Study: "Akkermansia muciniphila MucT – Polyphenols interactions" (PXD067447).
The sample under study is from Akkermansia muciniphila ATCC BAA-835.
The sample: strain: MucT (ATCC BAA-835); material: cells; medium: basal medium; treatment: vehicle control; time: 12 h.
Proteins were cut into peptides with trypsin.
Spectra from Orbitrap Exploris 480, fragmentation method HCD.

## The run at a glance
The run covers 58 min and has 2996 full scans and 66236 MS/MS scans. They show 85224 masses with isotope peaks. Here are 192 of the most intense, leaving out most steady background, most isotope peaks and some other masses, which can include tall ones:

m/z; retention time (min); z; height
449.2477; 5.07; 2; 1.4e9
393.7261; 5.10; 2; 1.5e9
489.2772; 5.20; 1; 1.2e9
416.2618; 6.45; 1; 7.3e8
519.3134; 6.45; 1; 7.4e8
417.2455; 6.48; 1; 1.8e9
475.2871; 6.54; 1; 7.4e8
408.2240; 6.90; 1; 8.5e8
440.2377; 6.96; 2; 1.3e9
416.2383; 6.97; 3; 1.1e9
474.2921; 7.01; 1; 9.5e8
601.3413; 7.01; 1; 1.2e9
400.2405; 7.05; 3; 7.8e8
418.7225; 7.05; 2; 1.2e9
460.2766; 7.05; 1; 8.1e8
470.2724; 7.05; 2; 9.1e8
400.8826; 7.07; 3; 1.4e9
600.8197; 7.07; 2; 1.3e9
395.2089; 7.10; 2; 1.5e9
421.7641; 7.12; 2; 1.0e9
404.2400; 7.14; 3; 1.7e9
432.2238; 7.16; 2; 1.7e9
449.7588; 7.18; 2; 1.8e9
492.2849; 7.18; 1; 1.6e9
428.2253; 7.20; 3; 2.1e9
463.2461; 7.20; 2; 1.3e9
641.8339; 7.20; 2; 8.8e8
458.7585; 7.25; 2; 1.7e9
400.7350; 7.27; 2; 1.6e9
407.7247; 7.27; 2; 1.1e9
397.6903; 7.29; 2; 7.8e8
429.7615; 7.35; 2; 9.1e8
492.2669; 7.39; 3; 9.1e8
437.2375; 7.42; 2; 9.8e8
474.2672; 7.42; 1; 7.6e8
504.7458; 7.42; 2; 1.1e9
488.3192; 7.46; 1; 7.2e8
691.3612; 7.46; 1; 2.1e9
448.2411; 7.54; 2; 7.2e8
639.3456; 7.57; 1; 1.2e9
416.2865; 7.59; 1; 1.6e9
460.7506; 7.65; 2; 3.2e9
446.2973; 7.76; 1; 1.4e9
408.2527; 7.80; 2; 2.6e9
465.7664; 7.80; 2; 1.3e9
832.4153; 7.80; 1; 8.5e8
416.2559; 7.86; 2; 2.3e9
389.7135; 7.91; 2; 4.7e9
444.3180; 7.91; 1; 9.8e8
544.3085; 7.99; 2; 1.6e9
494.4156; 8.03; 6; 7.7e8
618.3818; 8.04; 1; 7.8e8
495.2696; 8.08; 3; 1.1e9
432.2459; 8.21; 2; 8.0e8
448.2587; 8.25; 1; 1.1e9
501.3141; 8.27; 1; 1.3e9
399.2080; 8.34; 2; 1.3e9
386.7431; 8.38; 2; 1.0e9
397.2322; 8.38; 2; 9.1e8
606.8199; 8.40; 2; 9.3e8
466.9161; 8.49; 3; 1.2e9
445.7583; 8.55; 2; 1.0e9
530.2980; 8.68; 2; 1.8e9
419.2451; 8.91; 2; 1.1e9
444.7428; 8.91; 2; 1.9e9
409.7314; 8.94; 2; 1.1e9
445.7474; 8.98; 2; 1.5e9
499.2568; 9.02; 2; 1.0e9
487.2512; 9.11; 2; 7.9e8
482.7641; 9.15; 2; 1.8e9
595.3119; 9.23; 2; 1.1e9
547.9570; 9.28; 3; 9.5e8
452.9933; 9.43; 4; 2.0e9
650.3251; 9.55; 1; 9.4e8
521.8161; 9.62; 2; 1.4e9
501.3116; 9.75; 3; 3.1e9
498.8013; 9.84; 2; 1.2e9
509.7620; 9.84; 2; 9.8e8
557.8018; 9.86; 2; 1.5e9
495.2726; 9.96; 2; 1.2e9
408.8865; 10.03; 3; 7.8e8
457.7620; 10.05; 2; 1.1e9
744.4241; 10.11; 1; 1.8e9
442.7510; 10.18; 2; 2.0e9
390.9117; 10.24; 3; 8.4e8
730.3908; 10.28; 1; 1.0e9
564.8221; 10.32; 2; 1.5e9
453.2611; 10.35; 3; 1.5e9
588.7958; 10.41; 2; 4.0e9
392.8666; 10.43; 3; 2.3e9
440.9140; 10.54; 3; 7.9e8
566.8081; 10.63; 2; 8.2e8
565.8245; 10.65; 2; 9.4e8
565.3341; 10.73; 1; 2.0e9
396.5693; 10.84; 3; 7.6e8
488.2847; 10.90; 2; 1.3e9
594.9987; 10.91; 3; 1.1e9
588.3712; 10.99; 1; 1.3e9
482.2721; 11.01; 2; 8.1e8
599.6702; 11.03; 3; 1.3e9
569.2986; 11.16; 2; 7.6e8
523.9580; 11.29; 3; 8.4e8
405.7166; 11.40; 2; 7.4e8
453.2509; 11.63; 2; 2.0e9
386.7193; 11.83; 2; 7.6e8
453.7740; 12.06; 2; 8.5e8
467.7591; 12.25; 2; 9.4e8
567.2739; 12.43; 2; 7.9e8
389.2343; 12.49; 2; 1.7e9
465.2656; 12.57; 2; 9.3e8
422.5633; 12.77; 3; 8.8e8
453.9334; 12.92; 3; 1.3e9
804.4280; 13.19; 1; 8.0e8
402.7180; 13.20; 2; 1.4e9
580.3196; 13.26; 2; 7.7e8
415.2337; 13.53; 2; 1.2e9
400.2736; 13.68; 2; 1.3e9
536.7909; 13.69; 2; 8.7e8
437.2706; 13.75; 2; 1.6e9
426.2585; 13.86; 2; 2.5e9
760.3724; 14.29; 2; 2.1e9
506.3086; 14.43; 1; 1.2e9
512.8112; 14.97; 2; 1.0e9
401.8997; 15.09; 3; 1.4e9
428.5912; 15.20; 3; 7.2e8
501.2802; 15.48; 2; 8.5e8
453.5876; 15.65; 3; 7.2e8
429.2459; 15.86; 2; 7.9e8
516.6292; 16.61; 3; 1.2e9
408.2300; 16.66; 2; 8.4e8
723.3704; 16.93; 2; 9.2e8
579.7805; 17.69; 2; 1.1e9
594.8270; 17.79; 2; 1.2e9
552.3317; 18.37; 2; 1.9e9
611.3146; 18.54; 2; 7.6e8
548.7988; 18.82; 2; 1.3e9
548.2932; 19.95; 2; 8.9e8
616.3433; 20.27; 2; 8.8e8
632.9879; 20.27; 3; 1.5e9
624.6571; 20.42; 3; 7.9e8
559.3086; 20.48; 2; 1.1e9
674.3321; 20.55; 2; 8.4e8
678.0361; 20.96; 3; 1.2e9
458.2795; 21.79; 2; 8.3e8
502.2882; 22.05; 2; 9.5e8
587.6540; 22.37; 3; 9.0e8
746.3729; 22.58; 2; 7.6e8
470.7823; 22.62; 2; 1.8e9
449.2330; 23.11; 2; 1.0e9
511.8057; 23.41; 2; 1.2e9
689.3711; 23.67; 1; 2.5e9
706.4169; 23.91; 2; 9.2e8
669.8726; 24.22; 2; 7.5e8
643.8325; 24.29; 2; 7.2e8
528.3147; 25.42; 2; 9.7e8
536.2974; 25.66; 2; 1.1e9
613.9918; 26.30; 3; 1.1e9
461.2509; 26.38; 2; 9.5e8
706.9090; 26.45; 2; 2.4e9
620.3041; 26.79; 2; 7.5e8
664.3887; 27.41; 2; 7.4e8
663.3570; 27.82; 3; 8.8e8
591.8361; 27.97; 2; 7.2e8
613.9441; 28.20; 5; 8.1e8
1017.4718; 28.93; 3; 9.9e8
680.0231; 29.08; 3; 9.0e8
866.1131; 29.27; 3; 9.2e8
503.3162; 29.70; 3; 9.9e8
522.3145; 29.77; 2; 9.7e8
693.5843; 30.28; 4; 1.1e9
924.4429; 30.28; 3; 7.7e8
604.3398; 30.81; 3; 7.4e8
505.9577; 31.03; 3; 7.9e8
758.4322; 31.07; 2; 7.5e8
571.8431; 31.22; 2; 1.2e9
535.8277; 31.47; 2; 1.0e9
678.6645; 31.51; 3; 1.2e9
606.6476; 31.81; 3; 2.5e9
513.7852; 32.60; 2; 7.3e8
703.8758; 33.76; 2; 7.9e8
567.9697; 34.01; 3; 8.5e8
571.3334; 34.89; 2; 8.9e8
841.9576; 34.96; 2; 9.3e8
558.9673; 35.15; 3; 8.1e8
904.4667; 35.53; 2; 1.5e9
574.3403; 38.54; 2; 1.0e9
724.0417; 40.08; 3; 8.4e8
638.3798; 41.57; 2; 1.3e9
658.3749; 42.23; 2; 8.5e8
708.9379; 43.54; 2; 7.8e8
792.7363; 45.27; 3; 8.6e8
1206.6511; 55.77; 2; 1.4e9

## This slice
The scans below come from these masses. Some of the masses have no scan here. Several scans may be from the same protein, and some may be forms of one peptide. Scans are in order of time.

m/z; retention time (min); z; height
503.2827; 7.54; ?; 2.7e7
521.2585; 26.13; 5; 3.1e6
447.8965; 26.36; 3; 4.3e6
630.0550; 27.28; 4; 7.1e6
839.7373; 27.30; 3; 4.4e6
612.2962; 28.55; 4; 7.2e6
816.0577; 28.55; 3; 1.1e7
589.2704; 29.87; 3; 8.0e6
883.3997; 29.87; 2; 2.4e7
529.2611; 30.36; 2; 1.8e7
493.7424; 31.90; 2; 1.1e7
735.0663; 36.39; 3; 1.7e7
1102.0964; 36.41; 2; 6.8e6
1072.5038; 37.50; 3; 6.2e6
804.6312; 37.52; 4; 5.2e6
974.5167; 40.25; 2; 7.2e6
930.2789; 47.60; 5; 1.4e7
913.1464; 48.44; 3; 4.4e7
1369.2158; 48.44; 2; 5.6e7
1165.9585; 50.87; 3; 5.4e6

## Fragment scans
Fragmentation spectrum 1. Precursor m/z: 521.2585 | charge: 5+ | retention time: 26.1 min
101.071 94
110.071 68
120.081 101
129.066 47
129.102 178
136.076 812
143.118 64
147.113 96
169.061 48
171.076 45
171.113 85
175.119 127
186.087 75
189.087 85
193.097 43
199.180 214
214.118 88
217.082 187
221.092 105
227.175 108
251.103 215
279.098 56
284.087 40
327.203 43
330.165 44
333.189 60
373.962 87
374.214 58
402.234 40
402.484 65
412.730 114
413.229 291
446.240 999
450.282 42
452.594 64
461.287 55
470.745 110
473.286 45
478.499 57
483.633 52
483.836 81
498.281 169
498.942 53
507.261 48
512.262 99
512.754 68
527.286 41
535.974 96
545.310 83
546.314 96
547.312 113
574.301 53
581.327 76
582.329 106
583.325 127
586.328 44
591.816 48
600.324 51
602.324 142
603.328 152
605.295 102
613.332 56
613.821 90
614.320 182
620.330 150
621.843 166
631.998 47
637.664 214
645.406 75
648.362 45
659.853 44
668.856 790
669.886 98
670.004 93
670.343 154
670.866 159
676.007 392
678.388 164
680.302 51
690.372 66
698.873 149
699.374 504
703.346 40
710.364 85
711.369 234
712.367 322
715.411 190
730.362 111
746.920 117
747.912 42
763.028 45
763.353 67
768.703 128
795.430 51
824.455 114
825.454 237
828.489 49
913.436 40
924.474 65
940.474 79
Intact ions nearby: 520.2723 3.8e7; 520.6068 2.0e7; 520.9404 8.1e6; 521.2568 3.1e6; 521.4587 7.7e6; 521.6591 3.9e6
Peaks accounted for: Q immonium at 101.071, H immonium at 110.071, Y immonium at 136.076, a2 at 143.118, b2 at 171.113, y1 at 175.119, y11^3 at 452.594, y12^3 at 498.281, y13^3 at 535.974, y9^2 at 586.328, y15^3 at 603.328, y10-NH3^2 at 613.332, y10^2 at 621.843, y16^3 at 637.664, y17^3 at 676.007, y11^2 at 678.388, y18^3 at 730.362, y12^2 at 746.920, y19^3 at 768.703
Interpretation: LGQDYDCSDIHLAVNSRPTWRR [secure]
From: Twitching motility protein (Amuc_0165, B2ULW5)

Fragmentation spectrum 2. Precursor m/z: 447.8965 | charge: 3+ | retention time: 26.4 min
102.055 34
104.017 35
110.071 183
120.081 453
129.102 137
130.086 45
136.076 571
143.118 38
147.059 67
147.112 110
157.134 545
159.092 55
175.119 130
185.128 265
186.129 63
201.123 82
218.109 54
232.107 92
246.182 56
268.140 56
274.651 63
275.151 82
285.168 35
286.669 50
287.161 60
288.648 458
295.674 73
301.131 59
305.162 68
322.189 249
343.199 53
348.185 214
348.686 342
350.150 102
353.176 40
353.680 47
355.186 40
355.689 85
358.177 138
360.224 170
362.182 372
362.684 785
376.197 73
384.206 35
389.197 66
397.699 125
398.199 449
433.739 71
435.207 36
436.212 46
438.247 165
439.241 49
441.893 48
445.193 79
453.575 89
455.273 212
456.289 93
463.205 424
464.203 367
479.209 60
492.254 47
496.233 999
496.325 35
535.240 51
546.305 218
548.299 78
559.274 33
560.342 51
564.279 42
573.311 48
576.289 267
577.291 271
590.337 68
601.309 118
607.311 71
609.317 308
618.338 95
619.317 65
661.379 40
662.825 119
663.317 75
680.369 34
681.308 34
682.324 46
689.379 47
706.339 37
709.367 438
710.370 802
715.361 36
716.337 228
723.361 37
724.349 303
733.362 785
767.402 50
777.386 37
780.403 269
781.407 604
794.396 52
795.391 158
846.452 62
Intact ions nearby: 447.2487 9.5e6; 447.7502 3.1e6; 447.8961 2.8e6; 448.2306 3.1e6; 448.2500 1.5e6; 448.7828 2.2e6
Peaks accounted for: F immonium at 120.081, Y immonium at 136.076, y1 at 175.119, b2-NH3 at 268.140, b2 at 285.168, y4^2 at 305.162, y2 at 322.189, y8^3 at 353.176, b6-H2O^2 at 358.177, y6-H2O^2 at 435.207, b4-NH3 at 438.247, p-H2O^3 at 441.893, b4 at 455.273, y7-NH3^2 at 464.203, y3-NH3 at 479.209, y3 at 496.233, b5-NH3 at 601.309, y9^2 at 607.311, y4 at 609.317, b5 at 618.338, y5-H2O at 706.339, b6-H2O at 715.361, b6-NH3 at 716.337, y5 at 724.349, b6 at 733.362, b7 at 846.452
Interpretation: QRLGYDIC(pam)FR [probable]
From: Twitching motility protein (Amuc_0165, B2ULW5)

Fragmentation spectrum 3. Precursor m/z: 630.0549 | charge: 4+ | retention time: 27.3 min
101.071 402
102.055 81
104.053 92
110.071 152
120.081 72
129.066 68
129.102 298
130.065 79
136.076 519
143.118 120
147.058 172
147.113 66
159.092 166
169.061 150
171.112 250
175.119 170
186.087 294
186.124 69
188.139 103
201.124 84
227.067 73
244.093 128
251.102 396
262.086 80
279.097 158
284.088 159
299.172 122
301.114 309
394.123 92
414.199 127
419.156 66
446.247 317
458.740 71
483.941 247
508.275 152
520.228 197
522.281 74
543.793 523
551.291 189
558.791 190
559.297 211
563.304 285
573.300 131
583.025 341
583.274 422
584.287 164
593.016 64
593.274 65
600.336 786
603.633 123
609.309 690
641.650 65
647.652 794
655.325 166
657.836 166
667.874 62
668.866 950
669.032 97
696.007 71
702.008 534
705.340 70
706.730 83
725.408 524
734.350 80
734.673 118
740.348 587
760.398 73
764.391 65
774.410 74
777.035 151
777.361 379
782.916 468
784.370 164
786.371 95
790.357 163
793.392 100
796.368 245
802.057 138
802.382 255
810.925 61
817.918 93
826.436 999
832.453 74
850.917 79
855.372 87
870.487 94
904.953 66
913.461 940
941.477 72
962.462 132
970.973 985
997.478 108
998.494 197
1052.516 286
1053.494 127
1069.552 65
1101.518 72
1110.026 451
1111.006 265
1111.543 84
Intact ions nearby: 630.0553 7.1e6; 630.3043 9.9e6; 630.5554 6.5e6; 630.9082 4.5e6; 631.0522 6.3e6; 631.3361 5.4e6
Relative to scan 1, this peptide measures about 85.07 Da lighter. Recurring here: scan 1's b2 and y1. Shifted by that mass, divided by the ion's charge: scan 1's y9^2 to 543.793, y16^3 to 609.309 (y15^3 here), y17^3 to 647.652 (y16^3 here), y18^3 to 702.008 (y17^3 here), y19^3 to 740.348 (y18^3 here).
Peaks accounted for: Q immonium at 101.071, H immonium at 110.071, Y immonium at 136.076, a2 at 143.118, W immonium at 159.092, b2 at 171.112, y1 at 175.119, internal GQ at 186.087, internal QD at 244.093, internal DY-CO at 251.102, internal C(pam)S at 262.086, internal DY at 279.097, b3 at 299.172, internal GQD at 301.114, internal DYD at 394.123, b4 at 414.199, y11^3 at 446.247, y7^2 at 458.740, y12^3 at 483.941, y8^2 at 508.275, y13^3 at 522.281, y9^2 at 543.793, y14^3 at 551.291, y4 at 559.297, y10^2 at 600.336, y15^3 at 609.309, y16^3 at 647.652, y11^2 at 668.866, y17^3 at 702.008, y12^2 at 725.408, y18^3 at 740.348, y13-NH3^2 at 774.410, y13^2 at 782.916, y14-NH3^2 at 817.918, y14^2 at 826.436, y15-NH3^2 at 904.953, y15^2 at 913.461, y16-NH3^2 at 962.462, y16^2 at 970.973, y9-NH3 at 1069.552, y18^2 at 1110.026
Interpretation: LGQDYDC(pam)SDIHLAVNSRPTWR [probable]
From: Twitching motility protein (Amuc_0165, B2ULW5)

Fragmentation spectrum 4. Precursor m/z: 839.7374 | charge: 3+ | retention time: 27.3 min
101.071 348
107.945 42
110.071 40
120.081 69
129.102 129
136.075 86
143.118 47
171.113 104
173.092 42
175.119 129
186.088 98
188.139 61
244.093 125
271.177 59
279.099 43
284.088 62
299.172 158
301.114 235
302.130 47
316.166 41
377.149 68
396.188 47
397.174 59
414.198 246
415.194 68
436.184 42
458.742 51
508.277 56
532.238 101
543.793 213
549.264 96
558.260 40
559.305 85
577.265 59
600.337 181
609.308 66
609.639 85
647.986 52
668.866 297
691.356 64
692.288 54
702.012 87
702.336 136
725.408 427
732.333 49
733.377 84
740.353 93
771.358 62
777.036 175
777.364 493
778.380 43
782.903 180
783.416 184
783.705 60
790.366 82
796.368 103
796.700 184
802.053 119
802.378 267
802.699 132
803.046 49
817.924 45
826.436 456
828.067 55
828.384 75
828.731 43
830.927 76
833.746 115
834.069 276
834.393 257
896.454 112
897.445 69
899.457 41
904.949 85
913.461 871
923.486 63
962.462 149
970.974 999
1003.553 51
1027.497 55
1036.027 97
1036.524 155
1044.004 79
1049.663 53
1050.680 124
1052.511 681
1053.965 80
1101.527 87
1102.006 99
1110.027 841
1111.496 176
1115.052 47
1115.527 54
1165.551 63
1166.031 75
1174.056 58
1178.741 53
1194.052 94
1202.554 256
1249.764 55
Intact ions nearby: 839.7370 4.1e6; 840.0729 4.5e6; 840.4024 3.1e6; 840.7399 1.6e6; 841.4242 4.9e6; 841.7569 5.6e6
Same neutral mass as scan 3, at another charge and at about the same time. The peaks in common include that scan's y10^2, y11^2, y12^2, y14^2, y15^2, y16^2, y18^2 and y18^3.
Peaks accounted for: Q immonium at 101.071, H immonium at 110.071, Y immonium at 136.075, a2 at 143.118, b2 at 171.113, y1 at 175.119, internal GQ at 186.088, internal QD at 244.093, a3 at 271.177, internal DY at 279.099, b3 at 299.172, internal GQD at 301.114, b4-H2O at 396.188, b4-NH3 at 397.174, b4 at 414.198, y7^2 at 458.742, y8^2 at 508.277, y9^2 at 543.793, a5 at 549.264, y4 at 559.305, b5 at 577.265, y10^2 at 600.337, y11^2 at 668.866, b6 at 692.288, y12^2 at 725.408, y18^3 at 740.353, y14-NH3^2 at 817.924, y14^2 at 826.436, p-NH3^3 at 834.069, y7-NH3 at 899.457, y15-NH3^2 at 904.949, y15^2 at 913.461, y16-NH3^2 at 962.462, y16^2 at 970.974, y17^2 at 1052.511, y18^2 at 1110.027, y19^2 at 1174.056, y20-NH3^2 at 1194.052, y20^2 at 1202.554
Interpretation: LGQDYDC(pam)SDIHLAVNSRPTWR [probable]
From: Twitching motility protein (Amuc_0165, B2ULW5)

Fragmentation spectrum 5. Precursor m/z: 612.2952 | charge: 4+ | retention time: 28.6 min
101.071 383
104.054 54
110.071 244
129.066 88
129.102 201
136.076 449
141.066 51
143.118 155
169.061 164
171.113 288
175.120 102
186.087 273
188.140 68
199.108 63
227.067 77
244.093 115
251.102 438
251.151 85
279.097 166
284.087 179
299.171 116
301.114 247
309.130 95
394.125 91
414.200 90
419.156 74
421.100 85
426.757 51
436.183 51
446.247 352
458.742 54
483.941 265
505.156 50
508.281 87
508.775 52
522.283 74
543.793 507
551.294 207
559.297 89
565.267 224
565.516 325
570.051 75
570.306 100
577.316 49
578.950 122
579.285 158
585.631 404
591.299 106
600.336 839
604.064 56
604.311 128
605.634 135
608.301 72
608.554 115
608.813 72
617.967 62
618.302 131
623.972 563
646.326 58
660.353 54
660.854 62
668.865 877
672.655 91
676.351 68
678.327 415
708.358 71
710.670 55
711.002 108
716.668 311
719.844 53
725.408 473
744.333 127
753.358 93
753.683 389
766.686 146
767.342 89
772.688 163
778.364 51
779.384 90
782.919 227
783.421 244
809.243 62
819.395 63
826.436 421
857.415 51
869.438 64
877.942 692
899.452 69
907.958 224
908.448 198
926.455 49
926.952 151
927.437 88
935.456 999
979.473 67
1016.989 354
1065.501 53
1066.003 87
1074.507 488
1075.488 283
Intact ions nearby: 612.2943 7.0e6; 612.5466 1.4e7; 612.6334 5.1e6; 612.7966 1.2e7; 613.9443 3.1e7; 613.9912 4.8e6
Compared with scan 4, the neutral mass is about 71.04 Da lighter. Shared peaks include scan 4's y4, y7^2, y8^2, y9^2, y10^2, y11^2, y12^2 and y14^2. Moved by the same mass, divided by the ion's charge: scan 4's y15^2 to 877.942, y16^2 to 935.456, y17^2 to 1016.989, y18^2 to 1074.507, y18^3 to 716.668.
Peaks accounted for: Q immonium at 101.071, H immonium at 110.071, Y immonium at 136.076, a2 at 143.118, b2 at 171.113, y1 at 175.120, internal GQ at 186.087, internal PT at 199.108, internal QD at 244.093, internal DY-CO at 251.102, internal IH at 251.151, internal DY at 279.097, b3 at 299.171, internal GQD at 301.114, internal DYD at 394.125, b4 at 414.200, internal DCSD at 421.100, y11^3 at 446.247, y7^2 at 458.742, y12^3 at 483.941, y8^2 at 508.281, y13^3 at 522.283, y9^2 at 543.793, y14^3 at 551.294, y4 at 559.297, y15^3 at 585.631, y10^2 at 600.336, y16^3 at 623.972, y11-NH3^2 at 660.353, y11-NH3^2 13C at 660.854, y11^2 at 668.865, y17^3 at 678.327, y18^3 at 716.668, y12^2 at 725.408, y20^3 at 778.364, y13^2 at 782.919, y13^2 13C at 783.421, y14^2 at 826.436, y15^2 at 877.942, y7-NH3 at 899.452, y16-H2O^2 at 926.455, y16^2 at 935.456, y17^2 at 1016.989, y18-H2O^2 at 1065.501, y18-H2O^2 13C at 1066.003, y18^2 at 1074.507
Interpretation: LGQDYDCSDIHLAVNSRPTWR [secure]
From: Twitching motility protein (Amuc_0165, B2ULW5)

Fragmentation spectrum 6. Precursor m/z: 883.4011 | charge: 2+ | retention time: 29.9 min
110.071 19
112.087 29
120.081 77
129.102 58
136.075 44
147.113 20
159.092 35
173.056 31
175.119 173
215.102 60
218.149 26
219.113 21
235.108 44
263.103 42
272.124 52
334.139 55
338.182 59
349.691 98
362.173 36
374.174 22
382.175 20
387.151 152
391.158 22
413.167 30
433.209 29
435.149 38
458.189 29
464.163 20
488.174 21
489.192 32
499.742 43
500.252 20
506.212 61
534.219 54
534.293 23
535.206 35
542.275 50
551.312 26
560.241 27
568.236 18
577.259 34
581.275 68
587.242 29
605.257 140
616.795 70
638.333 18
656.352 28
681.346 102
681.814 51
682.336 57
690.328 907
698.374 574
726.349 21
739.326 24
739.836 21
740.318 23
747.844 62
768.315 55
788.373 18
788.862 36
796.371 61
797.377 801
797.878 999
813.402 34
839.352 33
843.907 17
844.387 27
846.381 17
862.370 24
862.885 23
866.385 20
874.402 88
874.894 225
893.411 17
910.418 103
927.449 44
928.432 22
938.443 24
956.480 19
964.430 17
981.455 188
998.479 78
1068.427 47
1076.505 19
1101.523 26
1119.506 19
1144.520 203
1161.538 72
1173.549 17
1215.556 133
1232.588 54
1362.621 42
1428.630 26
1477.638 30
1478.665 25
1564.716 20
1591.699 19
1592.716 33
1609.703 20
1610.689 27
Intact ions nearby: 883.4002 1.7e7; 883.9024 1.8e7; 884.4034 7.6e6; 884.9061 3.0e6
Peaks accounted for: R-NH3 immonium at 112.087, F immonium at 120.081, Y immonium at 136.075, b2 at 173.056, y1 at 175.119, internal DV at 215.102, internal FA at 219.113, internal AY at 235.108, internal DF at 263.103, b3 at 272.124, internal DFA at 334.139, y2 at 338.182, internal VDF at 362.173, internal FAY at 382.175, b4 at 387.151, internal VDFA at 433.209, y8^2 at 499.742, b5 at 534.219, y4 at 551.312, a6 at 577.259, y9^2 at 581.275, b6-H2O at 587.242, b6 at 605.257, y10^2 at 616.795, y5-NH3 at 681.346, y11-NH3^2 at 681.814, y11^2 at 690.328, y5 at 698.374, y12-NH3^2 at 739.326, y12^2 at 747.844, b7 at 768.315, y13-H2O^2 at 788.373, y13-NH3^2 at 788.862, y6-NH3 at 796.371, y13^2 at 797.377, y13^2 13C at 797.878, y6 at 813.402, b8 at 839.352, y14-NH3^2 at 846.381, p-H2O^2 at 874.402, p-NH3^2 at 874.894, y7-NH3 at 910.418, y7 at 927.449, y8-NH3 at 981.455, y8 at 998.479, b10 at 1068.427, y9-NH3 at 1144.520, y9 at 1161.538, y10-NH3 at 1215.556, y10 at 1232.588, y11-NH3 at 1362.621, b13 at 1428.630, y12-NH3 at 1477.638, b14 at 1591.699, b14 13C at 1592.716
Interpretation: GDVDFAYANDFGRYR [secure]
From: Twitching motility protein (Amuc_0165, B2ULW5)

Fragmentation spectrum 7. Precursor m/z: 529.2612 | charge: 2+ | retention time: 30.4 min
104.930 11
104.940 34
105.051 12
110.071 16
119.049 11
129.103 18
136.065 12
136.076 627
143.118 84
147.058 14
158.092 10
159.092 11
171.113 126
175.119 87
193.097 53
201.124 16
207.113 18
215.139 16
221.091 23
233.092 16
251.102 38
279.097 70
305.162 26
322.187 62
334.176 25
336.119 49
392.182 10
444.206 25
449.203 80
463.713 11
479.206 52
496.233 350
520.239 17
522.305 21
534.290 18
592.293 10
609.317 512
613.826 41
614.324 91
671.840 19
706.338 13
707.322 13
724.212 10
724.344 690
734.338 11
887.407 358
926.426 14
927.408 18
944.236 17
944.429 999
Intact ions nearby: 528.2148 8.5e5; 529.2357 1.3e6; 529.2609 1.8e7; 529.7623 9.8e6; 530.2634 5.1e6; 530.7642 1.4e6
Relative to scan 2, the neutral mass is about 284.16 Da lighter. The peaks in common include scan 2's y1, y2, y3, y4, y4^2 and y5. Shifted by that mass: that scan's b4 to 171.113 (b2 here), b5 to 334.176 (b3 here), b6 to 449.203 (b4 here).
Peaks accounted for: Y immonium at 136.076, a2 at 143.118, y1-NH3 at 158.092, b2 at 171.113, y1 at 175.119, internal GY-CO at 193.097, internal GY at 221.091, internal YD-CO at 251.102, internal YD at 279.097, y4^2 at 305.162, y2 at 322.187, b3 at 334.176, internal GYD at 336.119, internal YDI at 392.182, y6^2 at 444.206, b4 at 449.203, y7-H2O^2 at 463.713, y3-NH3 at 479.206, y3 at 496.233, y4-NH3 at 592.293, y4 at 609.317, y5-H2O at 706.338, y5-NH3 at 707.322, y5 at 724.344, y6 at 887.407, y7-H2O at 926.426, y7-NH3 at 927.408, y7 at 944.429
Interpretation: LGYDIC(pam)FR [probable]
From: Twitching motility protein (Amuc_0165, B2ULW5)

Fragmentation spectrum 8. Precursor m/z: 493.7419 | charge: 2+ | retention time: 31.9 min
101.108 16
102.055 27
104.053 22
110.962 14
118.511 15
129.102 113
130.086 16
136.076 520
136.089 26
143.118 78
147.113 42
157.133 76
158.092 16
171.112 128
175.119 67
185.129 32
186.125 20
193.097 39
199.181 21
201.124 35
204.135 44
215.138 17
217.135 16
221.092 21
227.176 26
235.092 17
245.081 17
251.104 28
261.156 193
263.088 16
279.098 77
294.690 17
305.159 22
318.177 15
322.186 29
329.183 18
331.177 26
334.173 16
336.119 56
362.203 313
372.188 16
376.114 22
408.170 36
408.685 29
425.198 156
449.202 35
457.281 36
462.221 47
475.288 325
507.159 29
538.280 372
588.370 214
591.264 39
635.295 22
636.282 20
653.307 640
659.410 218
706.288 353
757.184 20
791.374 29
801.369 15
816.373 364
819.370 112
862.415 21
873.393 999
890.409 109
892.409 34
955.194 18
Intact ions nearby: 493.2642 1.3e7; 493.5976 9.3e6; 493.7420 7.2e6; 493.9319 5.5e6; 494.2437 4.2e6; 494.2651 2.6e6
Relative to scan 7, the neutral mass is about 71.04 Da lighter. The peaks in common include scan 7's b2, b3, b4, y1 and y2. Shifted by that mass, divided by the ion's charge: scan 7's y3 to 425.198, y4 to 538.280, y5 to 653.307, y6 to 816.373, y6^2 to 408.685.
Peaks accounted for: Y immonium at 136.076, a2 at 143.118, y1-NH3 at 158.092, b2 at 171.112, y1 at 175.119, internal GY-CO at 193.097, internal GY at 221.092, internal YD-CO at 251.104, internal YD at 279.098, y2-NH3 at 305.159, y2 at 322.186, b3 at 334.173, internal GYD at 336.119, y3-NH3 at 408.170, y6^2 at 408.685, y3 at 425.198, b4 at 449.202, y4 at 538.280, y5-H2O at 635.295, y5-NH3 at 636.282, y5 at 653.307, y6 at 816.373, y7 at 873.393
Interpretation: LGYDICFR [secure]
From: Twitching motility protein (Amuc_0165, B2ULW5)
Probably co-isolated: KAMMEDIAILTGGK, charge 3, m/z 493.26; its peaks: y1 at 147.113, y2 at 204.135, y3 at 261.156, b3 at 331.177, y4 at 362.203, b4 at 462.221, y5 at 475.288, y6 at 588.370, b5 at 591.264, y7 at 659.410, b6 at 706.288, b7 at 819.370, b8 at 890.409

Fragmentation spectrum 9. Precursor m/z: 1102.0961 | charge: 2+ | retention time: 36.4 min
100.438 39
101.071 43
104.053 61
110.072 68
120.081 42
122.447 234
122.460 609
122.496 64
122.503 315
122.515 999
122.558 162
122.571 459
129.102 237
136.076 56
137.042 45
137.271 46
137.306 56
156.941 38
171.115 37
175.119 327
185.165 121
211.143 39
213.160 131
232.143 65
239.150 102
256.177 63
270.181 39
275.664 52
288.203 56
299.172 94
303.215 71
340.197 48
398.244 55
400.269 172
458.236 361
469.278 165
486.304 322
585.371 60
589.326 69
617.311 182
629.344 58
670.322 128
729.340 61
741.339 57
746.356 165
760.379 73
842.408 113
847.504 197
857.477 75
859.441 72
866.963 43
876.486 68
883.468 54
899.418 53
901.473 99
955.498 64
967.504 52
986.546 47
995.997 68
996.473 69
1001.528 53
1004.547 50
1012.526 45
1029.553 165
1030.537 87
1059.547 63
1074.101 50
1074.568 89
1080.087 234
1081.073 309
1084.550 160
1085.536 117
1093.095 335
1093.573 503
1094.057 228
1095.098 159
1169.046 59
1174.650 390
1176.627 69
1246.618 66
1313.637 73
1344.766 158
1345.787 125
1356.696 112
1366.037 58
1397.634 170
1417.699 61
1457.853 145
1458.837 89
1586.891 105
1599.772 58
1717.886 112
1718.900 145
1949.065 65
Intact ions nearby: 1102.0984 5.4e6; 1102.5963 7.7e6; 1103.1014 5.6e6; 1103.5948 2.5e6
Peaks accounted for: M immonium at 104.053, Y immonium at 136.076, y1 at 175.119, b2-NH3 at 239.150, b2 at 256.177, b3-NH3 at 340.197, y4-NH3 at 469.278, y4 at 486.304, y5 at 585.371, b5 at 617.311, b12-NH3^2 at 670.322, b6 at 746.356, b13^2 at 760.379, b7-NH3 at 842.408, y7 at 847.504, b7 at 859.441, b8-NH3 at 899.418, b17-H2O^2 at 955.498, b9-NH3 at 1012.526, b9 at 1029.553, p-H2O^2 at 1093.095, p-NH3^2 at 1093.573, y10 at 1174.650, y12 at 1344.766, b12 at 1356.696, y13 at 1457.853, y14 at 1586.891, b15 at 1717.886, b15 13C at 1718.900
Interpretation: VRTMEEIGLPTEYVVPLTR [secure]
From: Twitching motility protein (Amuc_0165, B2ULW5)

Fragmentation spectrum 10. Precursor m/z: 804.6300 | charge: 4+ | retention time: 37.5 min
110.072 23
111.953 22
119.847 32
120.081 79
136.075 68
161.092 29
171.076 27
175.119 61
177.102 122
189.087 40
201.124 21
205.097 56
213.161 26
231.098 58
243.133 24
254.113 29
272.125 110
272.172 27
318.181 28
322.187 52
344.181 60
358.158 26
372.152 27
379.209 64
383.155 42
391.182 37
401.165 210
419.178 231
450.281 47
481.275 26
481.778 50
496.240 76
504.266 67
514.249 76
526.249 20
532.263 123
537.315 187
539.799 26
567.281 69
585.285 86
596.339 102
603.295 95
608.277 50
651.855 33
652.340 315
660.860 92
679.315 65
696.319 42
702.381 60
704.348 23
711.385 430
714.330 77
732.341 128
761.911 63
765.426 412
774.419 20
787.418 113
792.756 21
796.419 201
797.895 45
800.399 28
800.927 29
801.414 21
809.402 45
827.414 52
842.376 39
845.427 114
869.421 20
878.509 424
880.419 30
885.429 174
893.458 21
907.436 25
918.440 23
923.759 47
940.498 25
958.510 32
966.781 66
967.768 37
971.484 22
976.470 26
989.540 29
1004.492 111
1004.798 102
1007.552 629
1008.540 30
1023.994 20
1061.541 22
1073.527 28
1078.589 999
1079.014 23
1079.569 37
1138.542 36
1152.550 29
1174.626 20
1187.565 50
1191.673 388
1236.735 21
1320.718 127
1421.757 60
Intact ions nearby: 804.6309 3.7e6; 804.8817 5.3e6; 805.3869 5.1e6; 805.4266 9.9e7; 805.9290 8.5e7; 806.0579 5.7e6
Peaks accounted for: F immonium at 120.081, Y immonium at 136.075, y1 at 175.119, a2 at 177.102, b2 at 205.097, b3 at 318.181, y3 at 379.209, y5 at 608.277, y6 at 679.315, y7 at 842.376, b14^2 at 885.429, y23^3 at 923.759, y24^3 at 966.781, b20^2 at 1187.565
Interpretation: GFLEDPEWNRLQQRGDVDFAYANDFGR [probable]
From: Twitching motility protein (Amuc_0165, B2ULW5)
Probably co-isolated: STTELAELIDSKFR, charge 2, m/z 805.43; its peaks: b2 at 189.087, y2 at 322.187, b4 at 419.178, y3 at 450.281, b5 at 532.263, y4 at 537.315, b6 at 603.295, y5 at 652.340, b7 at 732.341, y6 at 765.426, b8 at 845.427, y7 at 878.509, b9 at 958.510, y8 at 1007.552, y9 at 1078.589, y10 at 1191.673, y11 at 1320.718, y12 at 1421.757

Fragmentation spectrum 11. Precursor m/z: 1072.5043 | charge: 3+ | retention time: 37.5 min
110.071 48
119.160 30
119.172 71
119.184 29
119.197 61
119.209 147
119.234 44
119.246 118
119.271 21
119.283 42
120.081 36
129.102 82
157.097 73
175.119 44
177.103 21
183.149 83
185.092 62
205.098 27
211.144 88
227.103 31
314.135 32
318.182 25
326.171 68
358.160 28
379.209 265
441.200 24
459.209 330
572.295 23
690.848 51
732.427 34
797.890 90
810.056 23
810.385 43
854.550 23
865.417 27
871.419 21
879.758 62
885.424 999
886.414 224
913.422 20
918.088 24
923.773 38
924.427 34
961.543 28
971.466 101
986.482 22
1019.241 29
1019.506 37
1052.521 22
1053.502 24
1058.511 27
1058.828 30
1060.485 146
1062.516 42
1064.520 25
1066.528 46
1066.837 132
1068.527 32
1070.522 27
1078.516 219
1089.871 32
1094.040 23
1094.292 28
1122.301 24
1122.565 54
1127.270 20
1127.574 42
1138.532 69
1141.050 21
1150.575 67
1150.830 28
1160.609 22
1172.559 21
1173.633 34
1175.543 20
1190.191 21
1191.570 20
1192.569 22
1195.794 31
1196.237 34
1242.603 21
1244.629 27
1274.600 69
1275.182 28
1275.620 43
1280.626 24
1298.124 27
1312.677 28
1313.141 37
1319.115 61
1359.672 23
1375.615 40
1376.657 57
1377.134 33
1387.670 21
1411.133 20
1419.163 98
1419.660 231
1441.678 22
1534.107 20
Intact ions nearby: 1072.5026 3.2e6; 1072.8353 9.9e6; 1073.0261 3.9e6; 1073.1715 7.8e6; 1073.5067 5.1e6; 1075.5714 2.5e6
Same neutral mass as scan 10, in a different charge state and at about the same time. The peaks in common include scan 10's b2, b3, y1 and y3.
Peaks accounted for: F immonium at 120.081, y1 at 175.119, a2 at 177.103, b2 at 205.098, b3 at 318.182, internal LED at 358.160, y3 at 379.209, y8 at 913.422, b16^2 at 971.466, y17^2 at 986.482, y26^3 at 1053.502, y9 at 1060.485, y18^2 at 1064.520, p-NH3^3 at 1066.837, b18^2 at 1078.516, y11 at 1274.600, y22-NH3^2 at 1319.115, b24^2 at 1419.163, b24^2 13C at 1419.660
Interpretation: GFLEDPEWNRLQQRGDVDFAYANDFGR [probable]
From: Twitching motility protein (Amuc_0165, B2ULW5)

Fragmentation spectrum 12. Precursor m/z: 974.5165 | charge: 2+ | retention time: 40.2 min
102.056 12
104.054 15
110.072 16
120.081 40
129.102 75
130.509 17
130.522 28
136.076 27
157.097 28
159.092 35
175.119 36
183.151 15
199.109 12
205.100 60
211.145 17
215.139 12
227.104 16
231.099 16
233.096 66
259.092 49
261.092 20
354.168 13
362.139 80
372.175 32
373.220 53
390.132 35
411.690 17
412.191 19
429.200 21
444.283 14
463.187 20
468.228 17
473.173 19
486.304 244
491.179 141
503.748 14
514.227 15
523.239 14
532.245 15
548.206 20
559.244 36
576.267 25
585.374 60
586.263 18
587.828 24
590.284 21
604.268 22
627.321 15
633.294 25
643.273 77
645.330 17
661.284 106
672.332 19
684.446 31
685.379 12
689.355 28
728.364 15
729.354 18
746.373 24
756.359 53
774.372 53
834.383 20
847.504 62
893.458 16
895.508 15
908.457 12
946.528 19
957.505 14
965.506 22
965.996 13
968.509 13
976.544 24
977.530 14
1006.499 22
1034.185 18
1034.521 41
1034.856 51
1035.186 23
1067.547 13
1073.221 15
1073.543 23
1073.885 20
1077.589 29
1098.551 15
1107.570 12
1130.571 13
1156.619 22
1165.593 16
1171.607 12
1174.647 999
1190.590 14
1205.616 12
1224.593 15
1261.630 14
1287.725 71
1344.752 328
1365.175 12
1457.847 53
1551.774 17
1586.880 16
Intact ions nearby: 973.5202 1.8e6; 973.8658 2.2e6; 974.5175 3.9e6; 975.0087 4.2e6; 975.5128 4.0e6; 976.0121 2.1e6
Against scan 9, the neutral mass is about 255.16 Da lighter. The peaks in common include scan 9's y1, y4, y5, y7, y10, y12, y13 and y14. Shifted by that mass: that scan's b7 to 604.268 (b5 here).
Peaks accounted for: E immonium at 102.056, M immonium at 104.054, Y immonium at 136.076, y1 at 175.119, internal LP-CO at 183.151, internal PT at 199.109, a2 at 205.100, internal LP at 211.145, internal LT at 215.139, internal TE at 231.099, b2 at 233.096, internal EE at 259.092, internal ME at 261.092, internal EEI-H2O at 354.168, b3 at 362.139, internal EEI at 372.175, internal MEE at 390.132, internal EEIG at 429.200, a4 at 463.187, b4-H2O at 473.173, y4 at 486.304, b4 at 491.179, a5 at 576.267, y5 at 585.374, y10^2 at 587.828, internal PTEYV at 590.284, b5 at 604.268, a6 at 633.294, b6-H2O at 643.273, b6 at 661.284, y6 at 684.446, internal PTEYVV at 689.355, a7 at 746.373, b7-H2O at 756.359, b7 at 774.372, y7 at 847.504, p-H2O^2 at 965.506, p-NH3^2 at 965.996, y8 at 976.544, y9 at 1077.589, y10 at 1174.647, y11 at 1287.725, y12 at 1344.752, y13 at 1457.847, y14 at 1586.880
Interpretation: TMEEIGLPTEYVVPLTR [probable]
From: Twitching motility protein (Amuc_0165, B2ULW5)

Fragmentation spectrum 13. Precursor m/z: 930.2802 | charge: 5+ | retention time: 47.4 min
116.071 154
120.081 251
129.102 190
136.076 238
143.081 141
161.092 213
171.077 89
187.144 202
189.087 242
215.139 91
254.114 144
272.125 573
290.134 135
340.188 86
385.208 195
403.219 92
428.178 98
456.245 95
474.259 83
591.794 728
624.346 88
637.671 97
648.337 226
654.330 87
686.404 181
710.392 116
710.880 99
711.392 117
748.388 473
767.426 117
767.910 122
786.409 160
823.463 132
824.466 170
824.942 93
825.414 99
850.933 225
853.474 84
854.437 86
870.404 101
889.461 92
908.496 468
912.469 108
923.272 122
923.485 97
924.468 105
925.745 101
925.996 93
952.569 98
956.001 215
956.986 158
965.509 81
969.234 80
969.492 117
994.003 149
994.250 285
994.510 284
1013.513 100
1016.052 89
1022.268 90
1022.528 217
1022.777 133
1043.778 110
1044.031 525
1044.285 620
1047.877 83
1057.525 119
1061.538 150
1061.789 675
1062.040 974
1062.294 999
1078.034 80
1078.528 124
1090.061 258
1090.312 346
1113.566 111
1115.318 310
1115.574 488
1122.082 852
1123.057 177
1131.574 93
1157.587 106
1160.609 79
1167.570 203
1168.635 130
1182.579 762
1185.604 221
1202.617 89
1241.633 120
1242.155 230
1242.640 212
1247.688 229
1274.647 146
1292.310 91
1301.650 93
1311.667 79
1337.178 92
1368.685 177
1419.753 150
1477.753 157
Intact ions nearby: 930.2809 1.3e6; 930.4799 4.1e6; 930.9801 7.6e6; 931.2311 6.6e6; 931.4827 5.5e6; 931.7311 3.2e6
Peaks accounted for: F immonium at 120.081, Y immonium at 136.076, a2 at 161.092, b2-H2O at 171.077, b2 at 189.087, b3-H2O at 272.125, b3 at 290.134, internal PIE at 340.188, b4-H2O at 385.208, b4 at 403.219, b5-H2O at 456.245, b5 at 474.259, y10^2 at 591.794, y16^3 at 637.671, y11^2 at 648.337, y13^2 at 786.409, y14^2 at 850.933, y7 at 870.404, b24^3 at 912.469, y16^2 at 956.001, y17^2 at 1013.513, y18^2 at 1078.034, y18^2 13C at 1078.528, y10 at 1182.579, y21^2 at 1241.633
Interpretation: STTLASIVDFINQDRHDHIITLEDPIEYLIPSKNCHVNQR isolated at M+2 [favoured]; else STTLASIVDFIN(deam)QDRHDHIITLEDPIEYLIPSKNCHVNQR isolated at M+1 [outside chance]
From: Twitching motility protein (Amuc_0165, B2ULW5)

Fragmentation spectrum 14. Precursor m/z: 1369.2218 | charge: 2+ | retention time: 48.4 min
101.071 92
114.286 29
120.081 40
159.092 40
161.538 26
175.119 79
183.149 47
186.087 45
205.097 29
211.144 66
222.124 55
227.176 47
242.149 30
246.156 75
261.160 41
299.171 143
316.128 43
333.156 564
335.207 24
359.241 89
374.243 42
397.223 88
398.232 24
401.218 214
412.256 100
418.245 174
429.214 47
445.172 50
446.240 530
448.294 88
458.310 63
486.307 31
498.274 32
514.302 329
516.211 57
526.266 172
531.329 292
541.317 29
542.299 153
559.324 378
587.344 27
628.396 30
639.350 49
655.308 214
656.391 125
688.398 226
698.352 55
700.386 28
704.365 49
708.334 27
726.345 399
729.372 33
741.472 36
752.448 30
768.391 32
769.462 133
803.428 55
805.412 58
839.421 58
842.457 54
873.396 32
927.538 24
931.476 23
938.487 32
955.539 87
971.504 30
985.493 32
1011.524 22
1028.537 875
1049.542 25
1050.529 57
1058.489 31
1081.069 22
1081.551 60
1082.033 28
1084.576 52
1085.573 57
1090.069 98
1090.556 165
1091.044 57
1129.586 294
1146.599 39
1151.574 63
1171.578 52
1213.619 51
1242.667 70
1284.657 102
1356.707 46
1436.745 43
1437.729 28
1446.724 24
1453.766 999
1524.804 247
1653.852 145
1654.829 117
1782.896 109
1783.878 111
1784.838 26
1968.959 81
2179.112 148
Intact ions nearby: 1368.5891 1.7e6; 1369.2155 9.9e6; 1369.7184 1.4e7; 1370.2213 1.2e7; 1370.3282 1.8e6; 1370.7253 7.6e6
Peaks accounted for: Q immonium at 101.071, F immonium at 120.081, W immonium at 159.092, y1 at 175.119, internal LP-CO at 183.149, internal GQ at 186.087, b2 at 205.097, internal LP at 211.144, internal LL at 227.176, internal QL at 242.149, y2 at 246.156, internal GQL at 299.171, b3-NH3 at 316.128, b3 at 333.156, y3 at 359.241, internal PIW at 397.223, internal GQLL at 412.256, a4 at 418.245, b4-NH3 at 429.214, internal WEE at 445.172, b4 at 446.240, y4 at 458.310, internal WEEA at 516.211, internal PIWE at 526.266, a5 at 531.329, b5-H2O at 541.317, b5-NH3 at 542.299, b5 at 559.324, b6-NH3 at 639.350, internal PIWEE at 655.308, y6 at 688.398, internal PIWEEA at 726.345, b7 at 769.462, y7 at 803.428, y8 at 931.476, b8 at 955.539, y9 at 1028.537, y19-NH3^2 at 1081.551, b9 at 1084.576, b9 13C at 1085.573, y10 at 1129.586, y20^2 at 1146.599, b10 at 1213.619, y11 at 1242.667, b11 at 1284.657, y12 at 1356.707, y13-NH3 at 1436.745, y13 at 1453.766, y14 at 1524.804, y15 at 1653.852, y16 at 1782.896, y17 at 1968.959, y19 at 2179.112
Interpretation: FGQLLPIWEEAPNLTPQDTEVLAR [secure]
From: Twitching motility protein (Amuc_0165, B2ULW5)

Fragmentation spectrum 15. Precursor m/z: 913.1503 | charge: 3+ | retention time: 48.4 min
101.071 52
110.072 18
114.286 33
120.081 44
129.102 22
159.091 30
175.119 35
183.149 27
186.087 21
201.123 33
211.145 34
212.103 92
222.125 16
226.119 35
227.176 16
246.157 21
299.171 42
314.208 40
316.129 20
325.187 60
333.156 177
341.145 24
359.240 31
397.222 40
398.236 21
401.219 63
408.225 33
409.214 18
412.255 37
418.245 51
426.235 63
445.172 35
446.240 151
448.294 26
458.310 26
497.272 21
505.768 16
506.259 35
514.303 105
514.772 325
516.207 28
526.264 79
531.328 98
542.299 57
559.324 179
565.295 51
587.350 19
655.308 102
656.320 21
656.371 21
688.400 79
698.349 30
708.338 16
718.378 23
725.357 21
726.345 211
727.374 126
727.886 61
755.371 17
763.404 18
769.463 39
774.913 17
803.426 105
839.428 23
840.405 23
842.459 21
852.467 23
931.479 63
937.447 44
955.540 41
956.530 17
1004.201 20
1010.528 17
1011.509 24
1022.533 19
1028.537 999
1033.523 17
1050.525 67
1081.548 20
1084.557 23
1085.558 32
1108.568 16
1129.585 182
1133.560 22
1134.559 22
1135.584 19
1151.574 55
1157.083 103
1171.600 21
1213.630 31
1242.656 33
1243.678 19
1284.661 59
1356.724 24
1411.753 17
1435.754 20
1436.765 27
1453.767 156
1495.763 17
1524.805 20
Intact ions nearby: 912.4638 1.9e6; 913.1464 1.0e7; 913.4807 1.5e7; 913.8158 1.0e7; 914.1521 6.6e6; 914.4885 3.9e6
The same neutral mass as scan 14, at another charge and at about the same time. Recurring here: scan 14's y7, y8, y9, y10, y11, y12, y13 and y14.
Peaks accounted for: Q immonium at 101.071, F immonium at 120.081, W immonium at 159.091, y1 at 175.119, internal LP-CO at 183.149, internal GQ at 186.087, internal LP at 211.145, internal PN at 212.103, internal PQ at 226.119, internal LL at 227.176, y2 at 246.157, internal GQL at 299.171, b3-NH3 at 316.129, internal PNL at 325.187, b3 at 333.156, internal PQD at 341.145, y3 at 359.240, internal PIW at 397.222, internal GQLL at 412.255, a4 at 418.245, internal PNLT at 426.235, internal WEE at 445.172, b4 at 446.240, y4 at 458.310, y9-H2O^2 at 505.768, y9-NH3^2 at 506.259, y9^2 at 514.772, internal WEEA at 516.207, internal PIWE at 526.264, a5 at 531.328, b5-NH3 at 542.299, b5 at 559.324, y10^2 at 565.295, y5 at 587.350, internal PIWEE at 655.308, b6 at 656.371, y6 at 688.400, y13-H2O^2 at 718.378, internal PIWEEA at 726.345, b7 at 769.463, y7 at 803.426, y8 at 931.479, b8 at 955.540, y9-H2O at 1010.528, y9-NH3 at 1011.509, y9 at 1028.537, y19-NH3^2 at 1081.548, y10 at 1129.585, b10 at 1213.630, y11 at 1242.656, b11 at 1284.661, y12 at 1356.724, y13-H2O at 1435.754, y13-H2O 13C at 1436.765, y13 at 1453.767, b13 at 1495.763, y14 at 1524.805
Interpretation: FGQLLPIWEEAPNLTPQDTEVLAR [secure]
From: Twitching motility protein (Amuc_0165, B2ULW5)

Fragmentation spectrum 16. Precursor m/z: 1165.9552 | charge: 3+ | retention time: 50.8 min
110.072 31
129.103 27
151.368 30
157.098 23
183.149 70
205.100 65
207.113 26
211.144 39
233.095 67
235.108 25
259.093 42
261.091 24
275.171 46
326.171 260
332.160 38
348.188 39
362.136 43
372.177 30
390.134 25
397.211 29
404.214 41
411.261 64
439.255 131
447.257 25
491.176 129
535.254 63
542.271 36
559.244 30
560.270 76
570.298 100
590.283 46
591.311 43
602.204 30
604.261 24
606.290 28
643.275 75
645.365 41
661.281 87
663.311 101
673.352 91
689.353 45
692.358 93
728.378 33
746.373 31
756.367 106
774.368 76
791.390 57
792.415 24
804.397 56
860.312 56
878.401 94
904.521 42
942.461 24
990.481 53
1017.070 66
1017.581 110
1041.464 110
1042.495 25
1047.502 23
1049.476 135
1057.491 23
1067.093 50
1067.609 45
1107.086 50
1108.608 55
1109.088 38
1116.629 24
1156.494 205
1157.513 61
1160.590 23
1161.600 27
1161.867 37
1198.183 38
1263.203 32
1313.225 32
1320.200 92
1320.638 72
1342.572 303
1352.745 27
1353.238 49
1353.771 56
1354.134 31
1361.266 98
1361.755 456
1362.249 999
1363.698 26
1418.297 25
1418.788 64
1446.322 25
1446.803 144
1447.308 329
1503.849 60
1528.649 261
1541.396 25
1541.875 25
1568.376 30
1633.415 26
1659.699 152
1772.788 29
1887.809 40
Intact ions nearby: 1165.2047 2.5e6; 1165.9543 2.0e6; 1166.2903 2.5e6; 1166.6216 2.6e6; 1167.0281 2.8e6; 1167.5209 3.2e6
Against scan 12, this peptide measures about 1547.83 Da heavier. Shared peaks include scan 12's b2, b3, b4, b5, b6 and b7. Shifted by that mass, divided by the ion's charge: scan 12's y10^2 to 1361.755 (y26^2 here).
Peaks accounted for: y1-H2O at 129.103, a2 at 205.100, b2 at 233.095, y4 at 348.188, b3 at 362.136, internal EEI at 372.177, internal MEE at 390.134, internal VPLT at 411.261, y5 at 447.257, b4 at 491.176, internal PTEYV at 590.283, y7 at 591.311, b5 at 604.261, b6-H2O at 643.275, b6 at 661.281, internal PTEYVV at 689.353, y8 at 692.358, a7 at 746.373, b7-H2O at 756.367, b7 at 774.368, y10 at 904.521, y11 at 1017.581, y21^2 at 1067.093, y22^2 at 1116.629, y23^2 at 1198.183, y25^2 at 1313.225, y26-H2O^2 at 1352.745, y26-NH3^2 at 1353.238, y26^2 at 1361.755, y26^2 13C at 1362.249, y27^2 at 1418.297, y27^2 13C at 1418.788, y28^2 at 1446.803, y28^2 13C at 1447.308
Interpretation: TMEEIGLPTEYVVPLTRYTN(deam)GLILVTGSVGSGK [uncertain]
From: Twitching motility protein (Amuc_0165, B2ULW5), if the peptide is right

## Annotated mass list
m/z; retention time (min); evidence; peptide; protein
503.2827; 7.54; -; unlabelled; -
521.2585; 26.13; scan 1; LGQDYDCSDIHLAVNSRPTWRR; Twitching motility protein (B2ULW5)
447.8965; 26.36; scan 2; QRLGYDIC(pam)FR; Twitching motility protein (B2ULW5)
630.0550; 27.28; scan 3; LGQDYDC(pam)SDIHLAVNSRPTWR; Twitching motility protein (B2ULW5)
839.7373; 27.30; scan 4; LGQDYDC(pam)SDIHLAVNSRPTWR; Twitching motility protein (B2ULW5)
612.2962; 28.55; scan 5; LGQDYDCSDIHLAVNSRPTWR; Twitching motility protein (B2ULW5)
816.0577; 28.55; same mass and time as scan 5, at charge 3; LGQDYDCSDIHLAVNSRPTWR; Twitching motility protein (B2ULW5)
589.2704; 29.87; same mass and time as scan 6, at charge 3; GDVDFAYANDFGRYR; Twitching motility protein (B2ULW5)
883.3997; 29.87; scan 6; GDVDFAYANDFGRYR; Twitching motility protein (B2ULW5)
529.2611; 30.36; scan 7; LGYDIC(pam)FR; Twitching motility protein (B2ULW5)
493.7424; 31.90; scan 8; LGYDICFR; Twitching motility protein (B2ULW5)
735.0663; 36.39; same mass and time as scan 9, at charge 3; VRTMEEIGLPTEYVVPLTR; Twitching motility protein (B2ULW5)
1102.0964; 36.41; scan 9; VRTMEEIGLPTEYVVPLTR; Twitching motility protein (B2ULW5)
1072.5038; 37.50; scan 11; GFLEDPEWNRLQQRGDVDFAYANDFGR; Twitching motility protein (B2ULW5)
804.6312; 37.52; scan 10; GFLEDPEWNRLQQRGDVDFAYANDFGR; Twitching motility protein (B2ULW5)
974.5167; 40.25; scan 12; TMEEIGLPTEYVVPLTR; Twitching motility protein (B2ULW5)
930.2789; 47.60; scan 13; STTLASIVDFINQDRHDHIITLEDPIEYLIPSKNCHVNQR isolated at M+2 (uncertain); Twitching motility protein (B2ULW5)
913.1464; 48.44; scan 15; FGQLLPIWEEAPNLTPQDTEVLAR; Twitching motility protein (B2ULW5)
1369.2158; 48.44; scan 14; FGQLLPIWEEAPNLTPQDTEVLAR; Twitching motility protein (B2ULW5)
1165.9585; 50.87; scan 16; TMEEIGLPTEYVVPLTRYTN(deam)GLILVTGSVGSGK (uncertain); Twitching motility protein (B2ULW5), if the peptide is right

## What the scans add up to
- Scans 1, 2, 3, 4, 5, 6, 7, 8, 9, 10, 11, 12, 13, 14 and 15: 10 peptides of Twitching motility protein (Amuc_0165, B2ULW5). These scans cover residues 15-89, 95-104, 110-128 and 145-184 of its 360 residues. Scan 16 may belong here too.